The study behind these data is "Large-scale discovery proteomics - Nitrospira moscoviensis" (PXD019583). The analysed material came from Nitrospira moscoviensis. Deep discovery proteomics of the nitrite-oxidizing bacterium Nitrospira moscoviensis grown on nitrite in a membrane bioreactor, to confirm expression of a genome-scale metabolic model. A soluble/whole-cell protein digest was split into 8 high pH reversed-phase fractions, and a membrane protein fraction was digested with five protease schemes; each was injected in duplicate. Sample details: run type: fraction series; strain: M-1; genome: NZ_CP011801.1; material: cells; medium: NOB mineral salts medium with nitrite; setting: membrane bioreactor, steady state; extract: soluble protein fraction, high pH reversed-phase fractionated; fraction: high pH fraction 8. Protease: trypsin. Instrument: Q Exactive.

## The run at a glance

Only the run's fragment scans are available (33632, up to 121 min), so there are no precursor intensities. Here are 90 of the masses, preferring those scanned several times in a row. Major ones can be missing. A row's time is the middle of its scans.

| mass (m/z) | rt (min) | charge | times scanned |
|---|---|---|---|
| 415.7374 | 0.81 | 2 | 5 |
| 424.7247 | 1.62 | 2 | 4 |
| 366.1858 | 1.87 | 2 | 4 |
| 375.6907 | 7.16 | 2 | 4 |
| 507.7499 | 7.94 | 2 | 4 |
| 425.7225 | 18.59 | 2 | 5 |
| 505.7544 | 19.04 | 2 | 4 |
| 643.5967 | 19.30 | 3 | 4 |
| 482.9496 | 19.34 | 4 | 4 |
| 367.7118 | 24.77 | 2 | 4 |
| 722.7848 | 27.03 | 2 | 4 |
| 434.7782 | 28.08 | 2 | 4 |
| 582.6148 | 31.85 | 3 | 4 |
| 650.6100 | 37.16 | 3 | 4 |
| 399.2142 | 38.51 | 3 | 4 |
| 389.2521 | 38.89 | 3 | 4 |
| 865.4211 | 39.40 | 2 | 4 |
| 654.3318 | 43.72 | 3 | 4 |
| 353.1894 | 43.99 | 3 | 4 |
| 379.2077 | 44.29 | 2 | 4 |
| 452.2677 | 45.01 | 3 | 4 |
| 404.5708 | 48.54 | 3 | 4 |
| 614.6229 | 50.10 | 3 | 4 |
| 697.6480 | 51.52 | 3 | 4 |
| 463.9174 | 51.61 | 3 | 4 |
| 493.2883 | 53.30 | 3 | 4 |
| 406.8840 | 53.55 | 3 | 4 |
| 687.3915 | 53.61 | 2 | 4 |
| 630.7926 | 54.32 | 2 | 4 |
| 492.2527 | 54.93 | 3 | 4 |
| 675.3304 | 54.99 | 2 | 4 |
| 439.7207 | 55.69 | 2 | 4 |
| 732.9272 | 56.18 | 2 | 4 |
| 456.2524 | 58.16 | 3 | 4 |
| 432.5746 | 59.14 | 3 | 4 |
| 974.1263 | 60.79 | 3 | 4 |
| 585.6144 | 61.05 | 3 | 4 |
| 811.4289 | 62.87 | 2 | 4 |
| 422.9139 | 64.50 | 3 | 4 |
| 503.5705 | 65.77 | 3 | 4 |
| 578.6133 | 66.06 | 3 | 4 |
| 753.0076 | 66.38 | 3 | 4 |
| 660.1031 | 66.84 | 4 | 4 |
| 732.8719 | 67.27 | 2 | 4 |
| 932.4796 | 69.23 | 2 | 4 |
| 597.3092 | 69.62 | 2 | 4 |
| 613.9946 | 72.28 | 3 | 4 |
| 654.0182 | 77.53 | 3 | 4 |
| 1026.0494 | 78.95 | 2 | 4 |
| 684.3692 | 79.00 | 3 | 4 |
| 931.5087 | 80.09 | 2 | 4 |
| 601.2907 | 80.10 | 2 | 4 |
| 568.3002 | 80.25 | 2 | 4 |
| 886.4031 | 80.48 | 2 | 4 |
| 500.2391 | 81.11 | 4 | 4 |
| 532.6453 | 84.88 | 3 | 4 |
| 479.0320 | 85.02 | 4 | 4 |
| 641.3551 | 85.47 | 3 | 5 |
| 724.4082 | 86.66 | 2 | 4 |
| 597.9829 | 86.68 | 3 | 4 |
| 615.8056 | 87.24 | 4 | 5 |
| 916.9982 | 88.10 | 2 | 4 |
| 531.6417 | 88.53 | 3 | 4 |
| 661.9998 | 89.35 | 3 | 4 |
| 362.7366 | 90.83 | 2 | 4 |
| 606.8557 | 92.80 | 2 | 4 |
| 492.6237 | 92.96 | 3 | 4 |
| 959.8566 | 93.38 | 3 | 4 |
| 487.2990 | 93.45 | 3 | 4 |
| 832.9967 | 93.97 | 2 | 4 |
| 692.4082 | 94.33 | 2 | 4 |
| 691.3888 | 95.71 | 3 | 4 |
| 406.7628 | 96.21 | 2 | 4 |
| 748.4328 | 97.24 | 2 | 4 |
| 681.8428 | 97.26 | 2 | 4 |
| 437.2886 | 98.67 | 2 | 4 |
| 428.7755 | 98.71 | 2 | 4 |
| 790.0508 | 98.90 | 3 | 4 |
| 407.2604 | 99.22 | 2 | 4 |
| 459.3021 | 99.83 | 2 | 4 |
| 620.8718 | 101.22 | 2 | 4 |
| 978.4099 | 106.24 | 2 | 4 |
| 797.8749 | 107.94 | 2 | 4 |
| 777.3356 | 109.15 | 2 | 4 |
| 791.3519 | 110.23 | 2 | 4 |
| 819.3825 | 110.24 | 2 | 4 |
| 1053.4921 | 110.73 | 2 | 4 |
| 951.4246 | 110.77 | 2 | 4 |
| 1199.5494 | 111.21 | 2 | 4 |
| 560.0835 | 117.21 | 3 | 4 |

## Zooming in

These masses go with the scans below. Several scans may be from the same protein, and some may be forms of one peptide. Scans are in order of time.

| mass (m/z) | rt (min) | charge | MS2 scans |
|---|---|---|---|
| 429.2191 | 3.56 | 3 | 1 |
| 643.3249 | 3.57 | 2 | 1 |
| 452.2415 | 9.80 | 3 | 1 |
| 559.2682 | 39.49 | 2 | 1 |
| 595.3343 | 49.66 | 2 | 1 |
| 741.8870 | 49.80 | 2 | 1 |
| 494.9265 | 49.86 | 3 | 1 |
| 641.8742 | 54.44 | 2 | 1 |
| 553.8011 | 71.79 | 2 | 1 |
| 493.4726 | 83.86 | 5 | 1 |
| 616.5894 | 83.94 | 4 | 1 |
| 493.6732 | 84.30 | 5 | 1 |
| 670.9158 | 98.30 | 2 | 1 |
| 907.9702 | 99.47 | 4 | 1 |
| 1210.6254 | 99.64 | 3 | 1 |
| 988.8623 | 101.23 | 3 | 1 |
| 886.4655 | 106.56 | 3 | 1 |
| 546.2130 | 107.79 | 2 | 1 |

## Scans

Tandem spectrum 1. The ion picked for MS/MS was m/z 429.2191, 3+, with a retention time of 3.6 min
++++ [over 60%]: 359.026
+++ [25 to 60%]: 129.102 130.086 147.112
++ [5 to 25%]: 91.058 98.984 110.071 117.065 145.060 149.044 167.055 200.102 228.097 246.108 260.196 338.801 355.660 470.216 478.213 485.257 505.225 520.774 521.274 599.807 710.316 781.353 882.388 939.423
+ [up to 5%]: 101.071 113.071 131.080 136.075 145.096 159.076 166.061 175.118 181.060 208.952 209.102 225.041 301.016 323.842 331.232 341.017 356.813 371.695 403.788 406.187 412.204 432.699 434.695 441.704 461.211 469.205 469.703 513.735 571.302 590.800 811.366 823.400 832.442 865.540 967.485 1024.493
Fragment assignments: [(147.11, "y1"), (130.09, "y1-NH3"), (129.10, "y1-H2O"), (117.07, "a2"), (110.07, "immonium H"), (145.06, "b2"), (485.26, "y8^2"), (599.81, "y11^2"), (260.20, "y2"), (478.21, "b9^2"), (521.27, "y9^2 13C"), (520.77, "y9^2"), (246.11, "b3"), (228.10, "b3-H2O"), (571.30, "y10^2"), (513.74, "b10^2"), (331.23, "y3"), (832.44, "y7"), (590.80, "y11-H2O^2"), (469.70, "b9-NH3^2"), (469.21, "b9-H2O^2")]
Sequences that fit:
- SGTAHTRDEAIK [0.99]
Source protein: Carbamoyl phosphate synthase large chain (carB, A0A0K2GFT3)

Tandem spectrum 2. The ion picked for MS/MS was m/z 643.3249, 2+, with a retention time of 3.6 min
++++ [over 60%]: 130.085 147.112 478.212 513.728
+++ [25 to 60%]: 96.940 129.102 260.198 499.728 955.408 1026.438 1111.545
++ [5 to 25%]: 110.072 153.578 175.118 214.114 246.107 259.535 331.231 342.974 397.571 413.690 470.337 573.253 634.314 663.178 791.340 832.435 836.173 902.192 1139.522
Same neutral mass as scan 1, at another charge and at about the same time. Shared peaks include that scan's b3, b9^2, b10^2, y1, y2, y3 and y7.
Fragment assignments: [(147.11, "y1"), (478.21, "b9^2"), (130.09, "y1-NH3"), (513.73, "b10^2"), (129.10, "y1-H2O"), (1026.44, "b10"), (955.41, "b9"), (1111.55, "a11"), (260.20, "y2"), (1139.52, "b11"), (634.31, "p-H2O^2"), (413.69, "b8^2"), (832.44, "y7"), (331.23, "y3"), (110.07, "immonium H"), (246.11, "b3")]
Sequences that fit:
- SGTAHTRDEAIK [0.90]
Source protein: Carbamoyl phosphate synthase large chain (carB, A0A0K2GFT3)

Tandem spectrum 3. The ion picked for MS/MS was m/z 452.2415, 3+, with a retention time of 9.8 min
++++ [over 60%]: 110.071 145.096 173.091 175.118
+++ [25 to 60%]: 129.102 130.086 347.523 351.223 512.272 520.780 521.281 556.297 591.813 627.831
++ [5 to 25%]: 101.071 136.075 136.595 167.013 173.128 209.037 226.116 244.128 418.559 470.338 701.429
Fragment assignments: [(110.07, "immonium H"), (145.10, "a2"), (175.12, "y1"), (173.09, "b2"), (351.22, "y6^2"), (591.81, "y11^2"), (556.30, "y10^2"), (512.27, "y9-NH3^2"), (520.78, "y9^2"), (244.13, "b3"), (418.56, "y12^3"), (701.43, "y6"), (226.12, "b3-H2O")]
Sequences that fit:
- TAAAHSDSVAIRR [0.90]
Source protein: Carbamoyl phosphate synthase large chain (carB, A0A0K2GFT3)

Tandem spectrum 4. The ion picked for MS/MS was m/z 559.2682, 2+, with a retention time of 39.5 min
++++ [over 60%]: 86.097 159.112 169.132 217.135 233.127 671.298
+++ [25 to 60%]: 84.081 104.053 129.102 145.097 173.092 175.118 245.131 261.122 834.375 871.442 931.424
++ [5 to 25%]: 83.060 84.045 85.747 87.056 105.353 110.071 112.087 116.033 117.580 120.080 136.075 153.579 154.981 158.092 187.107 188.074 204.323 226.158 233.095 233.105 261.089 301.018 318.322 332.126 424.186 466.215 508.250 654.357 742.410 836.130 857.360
Fragment assignments: [(159.11, "a2"), (175.12, "y1"), (834.38, "y6"), (104.05, "immonium M"), (931.42, "y7"), (136.08, "immonium Y"), (187.11, "b2"), (466.22, "y7^2"), (508.25, "y4"), (158.09, "y1-NH3"), (112.09, "immonium R-NH3"), (424.19, "int(PYY)")]
Sequences that fit:
- SVPYYTTMR [0.98]
Source protein: Carbamoyl phosphate synthase large chain (carB, A0A0K2GFT3)

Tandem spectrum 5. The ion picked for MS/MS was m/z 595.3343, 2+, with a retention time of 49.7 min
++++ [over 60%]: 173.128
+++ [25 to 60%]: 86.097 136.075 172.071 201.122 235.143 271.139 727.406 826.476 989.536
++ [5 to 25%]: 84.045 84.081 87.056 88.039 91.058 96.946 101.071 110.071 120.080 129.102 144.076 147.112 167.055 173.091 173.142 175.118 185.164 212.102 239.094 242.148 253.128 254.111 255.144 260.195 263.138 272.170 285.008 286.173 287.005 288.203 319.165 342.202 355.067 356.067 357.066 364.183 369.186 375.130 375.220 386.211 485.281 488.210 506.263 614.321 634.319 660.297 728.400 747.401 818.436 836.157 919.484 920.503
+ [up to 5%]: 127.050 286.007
Fragment assignments: [(173.13, "a2"), (136.08, "immonium Y"), (201.12, "b2"), (727.41, "y6"), (989.54, "y8"), (86.10, "immonium L/I"), (235.14, "int(VY-CO)"), (826.48, "y7"), (614.32, "y5"), (485.28, "y4"), (364.18, "b3"), (263.14, "int(VY)"), (175.12, "y1"), (272.17, "y2"), (255.14, "y2-NH3"), (212.10, "int(NP)"), (87.06, "immonium N"), (369.19, "y3-NH3"), (84.05, "immonium E-H2O"), (342.20, "int(VLE)"), (386.21, "y3")]
Sequences that fit:
- TVYVLEVNPR [0.90]
Source protein: Carbamoyl phosphate synthase large chain (carB, A0A0K2GFT3)
Further peaks fit a co-eluting peptide: NGVTALQMDIK, charge 2, m/z 595.31; its peaks: y1 147.11, b2 172.07, y2 260.20, b3 271.14, y3 375.22, y4 506.26, y5 634.32, y6 747.40, y7 818.44, y8 919.48

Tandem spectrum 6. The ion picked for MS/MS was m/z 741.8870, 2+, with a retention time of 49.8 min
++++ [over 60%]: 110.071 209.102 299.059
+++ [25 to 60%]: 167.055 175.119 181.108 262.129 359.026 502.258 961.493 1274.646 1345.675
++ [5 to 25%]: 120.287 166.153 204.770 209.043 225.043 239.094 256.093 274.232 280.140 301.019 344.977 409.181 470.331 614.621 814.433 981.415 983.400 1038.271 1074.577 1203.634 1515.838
Fragment assignments: [(110.07, "immonium H"), (209.10, "b2"), (181.11, "a2"), (262.13, "b3-H2O"), (1274.65, "y11"), (175.12, "y1"), (961.49, "y8"), (502.26, "y4"), (280.14, "b3"), (409.18, "b4"), (1074.58, "y9"), (1203.63, "y10"), (814.43, "y7")]
Sequences that fit:
- HAAELFQLAPTER [0.99]
Source protein: HIT domain-containing protein (NITMOv2_0795, A0A0K2G8G5)

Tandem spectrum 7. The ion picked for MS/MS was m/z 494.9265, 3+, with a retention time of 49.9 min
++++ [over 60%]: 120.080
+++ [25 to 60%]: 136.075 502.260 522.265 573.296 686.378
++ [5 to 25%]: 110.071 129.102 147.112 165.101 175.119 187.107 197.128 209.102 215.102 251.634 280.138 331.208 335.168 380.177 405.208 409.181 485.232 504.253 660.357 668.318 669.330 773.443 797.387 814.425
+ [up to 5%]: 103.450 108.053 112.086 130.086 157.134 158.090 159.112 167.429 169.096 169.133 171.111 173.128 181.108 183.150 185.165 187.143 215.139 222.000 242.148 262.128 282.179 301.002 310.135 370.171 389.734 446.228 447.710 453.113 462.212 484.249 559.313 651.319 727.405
The same neutral mass as scan 6, at another charge and at about the same time. Shared peaks include that scan's b2, b3, b4, y1 and y4.
Fragment assignments: [(120.08, "immonium F"), (502.26, "y4"), (522.27, "b5"), (686.38, "y6"), (573.30, "y5"), (175.12, "y1"), (110.07, "immonium H"), (209.10, "b2"), (409.18, "b4"), (797.39, "b7"), (669.33, "b6"), (251.63, "y4^2"), (485.23, "y4-NH3"), (405.21, "y3"), (280.14, "b3"), (335.17, "b6^2"), (504.25, "b5-H2O"), (484.25, "y4-H2O"), (112.09, "immonium R-NH3"), (181.11, "a2"), (169.10, "int(AP)"), (262.13, "b3-H2O"), (242.15, "int(QL)"), (651.32, "b6-H2O"), (282.18, "int(LAP)"), (158.09, "y1-NH3")]
Sequences that fit:
- HAAELFQLAPTER [0.99]
Source protein: HIT domain-containing protein (NITMOv2_0795, A0A0K2G8G5)

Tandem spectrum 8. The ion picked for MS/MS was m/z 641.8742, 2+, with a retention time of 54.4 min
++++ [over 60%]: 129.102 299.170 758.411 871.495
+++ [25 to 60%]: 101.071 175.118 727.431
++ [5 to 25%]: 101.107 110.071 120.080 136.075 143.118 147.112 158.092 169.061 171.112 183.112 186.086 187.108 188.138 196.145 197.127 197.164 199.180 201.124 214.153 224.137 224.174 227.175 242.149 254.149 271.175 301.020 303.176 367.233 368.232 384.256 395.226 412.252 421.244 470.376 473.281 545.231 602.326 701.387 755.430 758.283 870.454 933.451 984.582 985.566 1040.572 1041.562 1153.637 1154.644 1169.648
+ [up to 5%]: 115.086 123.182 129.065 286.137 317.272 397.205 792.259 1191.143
Fragment assignments: [(758.41, "y8"), (299.17, "b3"), (871.50, "y9"), (101.07, "immonium Q"), (175.12, "y1"), (214.15, "int(QL-CO)"), (984.58, "y10"), (602.33, "y6"), (473.28, "y5"), (186.09, "int(GQ)"), (412.25, "b4"), (171.11, "b2"), (227.18, "int(LL)"), (199.18, "int(LL-CO)"), (143.12, "a2"), (271.18, "a3"), (242.15, "int(QL)"), (1169.65, "y12"), (384.26, "a4"), (701.39, "y7"), (395.23, "b4-NH3"), (158.09, "y1-NH3"), (286.14, "int(GVE)"), (129.07, "int(GA)")]
Sequences that fit:
- IGQLLGVEGAAVR [0.99]
Source protein: Carbamoyl phosphate synthase large chain (carB, A0A0K2GFT3)

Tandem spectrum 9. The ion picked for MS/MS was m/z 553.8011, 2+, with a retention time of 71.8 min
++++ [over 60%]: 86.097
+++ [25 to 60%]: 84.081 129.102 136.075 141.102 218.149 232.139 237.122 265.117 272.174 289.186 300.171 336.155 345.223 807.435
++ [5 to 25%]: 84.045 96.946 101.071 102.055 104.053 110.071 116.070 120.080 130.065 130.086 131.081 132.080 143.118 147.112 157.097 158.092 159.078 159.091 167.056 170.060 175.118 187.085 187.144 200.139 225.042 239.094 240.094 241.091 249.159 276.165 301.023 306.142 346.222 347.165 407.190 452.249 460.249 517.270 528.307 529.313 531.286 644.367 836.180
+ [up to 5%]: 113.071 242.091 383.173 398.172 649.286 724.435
Fragment assignments: [(86.10, "immonium L/I"), (345.22, "y3"), (807.44, "y7"), (300.17, "b2"), (272.17, "a2"), (136.08, "immonium Y"), (175.12, "y1"), (159.09, "immonium W"), (644.37, "y6"), (531.29, "y5"), (158.09, "y1-NH3"), (460.25, "y4")]
Sequences that fit:
- LWYLADGIR [0.99]
Source protein: Carbamoyl phosphate synthase large chain (carB, A0A0K2GFT3)

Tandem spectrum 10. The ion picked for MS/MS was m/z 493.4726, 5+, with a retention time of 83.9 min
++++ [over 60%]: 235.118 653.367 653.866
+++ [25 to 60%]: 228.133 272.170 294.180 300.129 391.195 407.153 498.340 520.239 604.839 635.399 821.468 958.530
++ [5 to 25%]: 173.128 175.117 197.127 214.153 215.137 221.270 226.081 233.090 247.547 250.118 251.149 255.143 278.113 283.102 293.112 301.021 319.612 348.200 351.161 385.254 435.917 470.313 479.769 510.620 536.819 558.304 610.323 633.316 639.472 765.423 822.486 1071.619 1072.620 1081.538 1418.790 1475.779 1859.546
Fragment assignments: [(653.87, "y10^2 13C"), (235.12, "int(PH)"), (653.37, "y10^2"), (958.53, "y7"), (272.17, "y2"), (520.24, "b4"), (228.13, "b2"), (498.34, "y4"), (635.40, "y5"), (604.84, "y9^2"), (300.13, "int(GNQ)"), (821.47, "y6"), (407.15, "int(NYE)"), (391.20, "b3"), (175.12, "y1"), (348.20, "int(LPH)"), (479.77, "y7^2"), (765.42, "y12-NH3^2"), (385.25, "y3"), (633.32, "b5"), (278.11, "int(NY)"), (293.11, "int(YE)"), (1072.62, "y8 13C"), (435.92, "y10^3"), (250.12, "int(NY-CO)"), (1071.62, "y8"), (251.15, "int(HI)"), (1418.79, "y11"), (610.32, "b15^3"), (255.14, "y2-NH3")]
Sequences that fit:
- INYELLGNQLPHIHWHLIPR [0.99]
Source protein: HIT domain-containing protein (NITMOv2_0795, A0A0K2G8G5)

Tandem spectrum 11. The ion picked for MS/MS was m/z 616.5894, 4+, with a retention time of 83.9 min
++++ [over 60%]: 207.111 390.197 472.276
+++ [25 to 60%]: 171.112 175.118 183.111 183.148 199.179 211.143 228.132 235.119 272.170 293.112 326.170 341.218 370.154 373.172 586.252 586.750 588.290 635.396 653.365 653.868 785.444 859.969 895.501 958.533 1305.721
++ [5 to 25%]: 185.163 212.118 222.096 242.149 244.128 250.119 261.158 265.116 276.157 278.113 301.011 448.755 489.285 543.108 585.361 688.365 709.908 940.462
The same neutral mass as scan 10, in a different charge state and at about the same time. The peaks in common include scan 10's b2, y1, y2, y5, y7 and y10^2.
Fragment assignments: [(653.87, "y10^2 13C"), (1305.72, "y10"), (228.13, "b2"), (175.12, "y1"), (958.53, "y7"), (653.37, "y10^2"), (272.17, "y2"), (635.40, "y5"), (709.91, "y11^2")]
Sequences that fit:
- INYELLGNQLPHIHWHLIPR [0.90]
Source protein: HIT domain-containing protein (NITMOv2_0795, A0A0K2G8G5)

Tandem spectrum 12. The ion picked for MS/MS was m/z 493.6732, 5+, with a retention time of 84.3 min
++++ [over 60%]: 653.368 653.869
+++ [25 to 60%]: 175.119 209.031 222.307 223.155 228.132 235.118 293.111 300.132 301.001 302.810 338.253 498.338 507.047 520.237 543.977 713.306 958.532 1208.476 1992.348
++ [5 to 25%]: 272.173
Fragment assignments: [(653.87, "y10^2 13C"), (653.37, "y10^2"), (958.53, "y7"), (300.13, "int(GNQ)"), (520.24, "b4"), (498.34, "y4"), (228.13, "b2"), (175.12, "y1"), (272.17, "y2")]
Sequences that fit:
- INYELLGNQLPHIHWHLIPR as its M+1 isotope [0.90]
Source protein: HIT domain-containing protein (NITMOv2_0795, A0A0K2G8G5)

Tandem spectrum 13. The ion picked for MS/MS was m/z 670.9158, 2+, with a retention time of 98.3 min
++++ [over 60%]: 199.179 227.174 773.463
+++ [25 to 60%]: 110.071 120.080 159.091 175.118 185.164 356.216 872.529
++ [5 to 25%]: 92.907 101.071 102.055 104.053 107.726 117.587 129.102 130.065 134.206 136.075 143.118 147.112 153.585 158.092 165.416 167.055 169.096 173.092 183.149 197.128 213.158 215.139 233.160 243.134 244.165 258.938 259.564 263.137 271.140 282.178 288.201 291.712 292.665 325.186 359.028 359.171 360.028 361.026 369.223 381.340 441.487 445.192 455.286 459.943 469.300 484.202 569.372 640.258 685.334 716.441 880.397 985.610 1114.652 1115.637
Fragment assignments: [(773.46, "y7"), (227.17, "b2"), (199.18, "a2"), (120.08, "immonium F"), (356.22, "b3"), (872.53, "y8"), (175.12, "y1"), (185.16, "int(LV-CO)"), (569.37, "y5"), (215.14, "int(LE-CO)"), (243.13, "int(LE)"), (1114.65, "y10"), (213.16, "int(LV)"), (985.61, "y9"), (716.44, "y6"), (169.10, "int(PA)"), (102.06, "immonium E"), (469.30, "b4"), (282.18, "int(PAI)"), (455.29, "int(LELV)"), (158.09, "y1-NH3"), (288.20, "y2")]
Sequences that fit:
- LLELVGFPAIIR [0.99]
Source protein: Carbamoyl phosphate synthase large chain (carB, A0A0K2GFT3)

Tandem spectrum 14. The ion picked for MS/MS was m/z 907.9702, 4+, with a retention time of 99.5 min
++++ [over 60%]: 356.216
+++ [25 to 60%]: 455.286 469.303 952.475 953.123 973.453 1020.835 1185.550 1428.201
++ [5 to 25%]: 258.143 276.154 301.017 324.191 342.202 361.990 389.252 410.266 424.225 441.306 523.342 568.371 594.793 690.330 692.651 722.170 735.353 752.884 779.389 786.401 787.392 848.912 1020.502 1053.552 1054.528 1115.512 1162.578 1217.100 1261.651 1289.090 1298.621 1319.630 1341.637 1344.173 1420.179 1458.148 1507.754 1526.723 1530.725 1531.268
Fragment assignments: [(356.22, "b3"), (1428.20, "y26^2"), (1020.84, "y28^3 13C"), (952.48, "y26^3"), (455.29, "int(LELV)"), (1185.55, "y9"), (469.30, "b4"), (342.20, "int(ELV)"), (1020.50, "y28^3"), (258.14, "y2-H2O"), (1298.62, "y10"), (735.35, "y12^2"), (324.19, "int(ELV-H2O)"), (568.37, "b5"), (441.31, "a4"), (1526.72, "y13"), (1344.17, "y24^2"), (276.15, "y2")]
Sequences that fit:
- LLELVGFPAIIRPSFTMGGTGGNIAYNREEFEK as its M+2 isotope [0.90]
Source protein: Carbamoyl phosphate synthase large chain (carB, A0A0K2GFT3)

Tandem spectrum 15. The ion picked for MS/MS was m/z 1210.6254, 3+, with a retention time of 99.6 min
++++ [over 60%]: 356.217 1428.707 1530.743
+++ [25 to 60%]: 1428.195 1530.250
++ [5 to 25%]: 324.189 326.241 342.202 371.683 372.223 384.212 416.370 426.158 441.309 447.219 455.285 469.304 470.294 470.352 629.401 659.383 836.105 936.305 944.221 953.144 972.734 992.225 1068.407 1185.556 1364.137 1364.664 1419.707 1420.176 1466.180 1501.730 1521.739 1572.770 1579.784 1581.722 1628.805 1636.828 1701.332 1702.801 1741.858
Fragment assignments: [(1530.74, "y28^2 13C"), (1428.71, "y26^2 13C"), (356.22, "b3"), (1530.25, "y28^2"), (1428.20, "y26^2"), (1579.78, "y29^2"), (469.30, "b4"), (1521.74, "y28-NH3^2"), (1419.71, "y26-NH3^2"), (455.29, "int(LELV)"), (1501.73, "y27^2"), (324.19, "int(ELV-H2O)"), (342.20, "int(ELV)"), (441.31, "a4"), (1185.56, "y9")]
Sequences that fit:
- LLELVGFPAIIRPSFTMGGTGGNIAYNREEFEK as its M+3 isotope [0.60]
Source protein: Carbamoyl phosphate synthase large chain (carB, A0A0K2GFT3), if the peptide is right

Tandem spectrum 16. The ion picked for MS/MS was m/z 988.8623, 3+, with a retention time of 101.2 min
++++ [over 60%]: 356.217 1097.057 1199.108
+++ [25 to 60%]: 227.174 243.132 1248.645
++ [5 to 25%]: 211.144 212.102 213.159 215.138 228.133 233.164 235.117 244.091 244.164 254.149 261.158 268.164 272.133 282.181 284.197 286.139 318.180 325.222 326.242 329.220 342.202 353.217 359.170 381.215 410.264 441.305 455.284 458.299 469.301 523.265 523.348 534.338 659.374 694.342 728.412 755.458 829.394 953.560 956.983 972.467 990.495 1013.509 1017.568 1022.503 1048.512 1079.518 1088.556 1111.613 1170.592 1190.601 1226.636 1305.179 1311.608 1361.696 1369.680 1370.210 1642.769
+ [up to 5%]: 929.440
Compared with scan 13, this peptide measures about 1623.75 Da heavier. Shared peaks include scan 13's b2, b3 and b4.
Fragment assignments: [(1097.06, "y21^2"), (1199.11, "y23^2"), (356.22, "b3"), (227.17, "b2"), (1248.65, "y24^2"), (243.13, "int(LE)"), (1170.59, "y22^2"), (1642.77, "y16"), (1305.18, "y25^2"), (215.14, "int(LE-CO)"), (213.16, "int(LV)"), (469.30, "b4"), (1079.52, "y11"), (1190.60, "y23-NH3^2"), (342.20, "int(ELV)"), (455.28, "int(LELV)"), (282.18, "int(PAI)"), (1088.56, "y21-NH3^2"), (523.27, "y4"), (228.13, "int(NI)"), (1022.50, "y10"), (441.31, "a4"), (1311.61, "y13"), (272.13, "y2-NH3")]
Sequences that fit:
- LLELVGFPAIIRPSFTMGGTGGNIAYNR [0.90]
Source protein: Carbamoyl phosphate synthase large chain (carB, A0A0K2GFT3)

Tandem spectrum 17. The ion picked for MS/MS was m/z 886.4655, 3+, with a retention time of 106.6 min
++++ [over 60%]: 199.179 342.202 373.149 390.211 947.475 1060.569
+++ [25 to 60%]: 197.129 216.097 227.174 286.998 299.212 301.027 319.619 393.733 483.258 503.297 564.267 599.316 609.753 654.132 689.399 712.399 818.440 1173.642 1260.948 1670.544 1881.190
Fragment assignments: [(373.15, "int(DWA)"), (947.48, "y8"), (1060.57, "y9"), (390.21, "y3"), (342.20, "b3"), (199.18, "a2"), (1173.64, "y10"), (818.44, "y7"), (599.32, "b5"), (503.30, "y4"), (689.40, "y6"), (712.40, "b6"), (197.13, "int(PV)"), (227.17, "b2")]
Sequences that fit:
- LIDWALAMSPVSQ[Deamidated]ALIEESVIGWK [0.50]
- LIDWALAMSPVSQALIEESVIGWK as its M+1 isotope [0.40]
The 1 Da shift has two readings: isotope or deamidation.
Source protein: Carbamoyl phosphate synthase large chain (carB, A0A0K2GFT3)

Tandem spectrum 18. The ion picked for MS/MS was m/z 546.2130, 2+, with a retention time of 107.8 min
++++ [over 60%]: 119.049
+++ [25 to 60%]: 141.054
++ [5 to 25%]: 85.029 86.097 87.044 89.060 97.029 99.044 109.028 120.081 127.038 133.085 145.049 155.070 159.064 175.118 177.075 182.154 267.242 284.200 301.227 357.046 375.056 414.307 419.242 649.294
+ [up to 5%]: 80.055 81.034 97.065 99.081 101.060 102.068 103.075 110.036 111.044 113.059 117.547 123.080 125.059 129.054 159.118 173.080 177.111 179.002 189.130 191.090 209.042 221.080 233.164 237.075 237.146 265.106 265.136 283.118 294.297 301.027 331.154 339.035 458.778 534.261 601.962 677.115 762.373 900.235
Fragment assignments: no ion series assigned
Sequences that fit: unknown

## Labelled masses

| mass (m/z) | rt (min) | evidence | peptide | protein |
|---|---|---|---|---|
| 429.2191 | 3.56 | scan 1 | SGTAHTRDEAIK | carB |
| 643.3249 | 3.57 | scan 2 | SGTAHTRDEAIK | carB |
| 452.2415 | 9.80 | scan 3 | TAAAHSDSVAIRR | carB |
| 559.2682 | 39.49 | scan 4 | SVPYYTTMR | carB |
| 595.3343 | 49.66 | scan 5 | TVYVLEVNPR | carB |
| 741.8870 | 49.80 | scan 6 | HAAELFQLAPTER | HIT domain-containing protein (A0A0K2G8G5) |
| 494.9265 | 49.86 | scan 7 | HAAELFQLAPTER | HIT domain-containing protein (A0A0K2G8G5) |
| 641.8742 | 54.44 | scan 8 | IGQLLGVEGAAVR | carB |
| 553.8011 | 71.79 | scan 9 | LWYLADGIR | carB |
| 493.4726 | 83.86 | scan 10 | INYELLGNQLPHIHWHLIPR | HIT domain-containing protein (A0A0K2G8G5) |
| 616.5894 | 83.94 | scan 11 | INYELLGNQLPHIHWHLIPR | HIT domain-containing protein (A0A0K2G8G5) |
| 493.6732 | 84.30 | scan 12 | INYELLGNQLPHIHWHLIPR as its M+1 isotope | HIT domain-containing protein (A0A0K2G8G5) |
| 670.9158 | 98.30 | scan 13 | LLELVGFPAIIR | carB |
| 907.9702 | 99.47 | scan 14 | LLELVGFPAIIRPSFTMGGTGGNIAYNREEFEK as its M+2 isotope | carB |
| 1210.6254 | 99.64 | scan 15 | LLELVGFPAIIRPSFTMGGTGGNIAYNREEFEK as its M+3 isotope (uncertain) | carB, if the peptide is right |
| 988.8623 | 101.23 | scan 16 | LLELVGFPAIIRPSFTMGGTGGNIAYNR | carB |
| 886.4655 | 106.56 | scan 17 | LIDWALAMSPVSQ[Deamidated]ALIEESVIGWK (uncertain) | carB |
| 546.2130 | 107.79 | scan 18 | unknown | - |

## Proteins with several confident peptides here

- Scans 1, 2, 3, 4, 5, 8, 9, 13, 14, 16 and 17: 10 peptides of Carbamoyl phosphate synthase large chain (carB, A0A0K2GFT3). These scans cover residues 146-214, 443-451, 512-524, 846-855, 1029-1041 and 1047-1055 of its 1084 residues. Scan 15 may belong here too.
- Scans 6, 7, 10, 11 and 12: 2 peptides of HIT domain-containing protein (NITMOv2_0795, A0A0K2G8G5). These scans cover residues 54-66 and 89-108 of its 149 residues.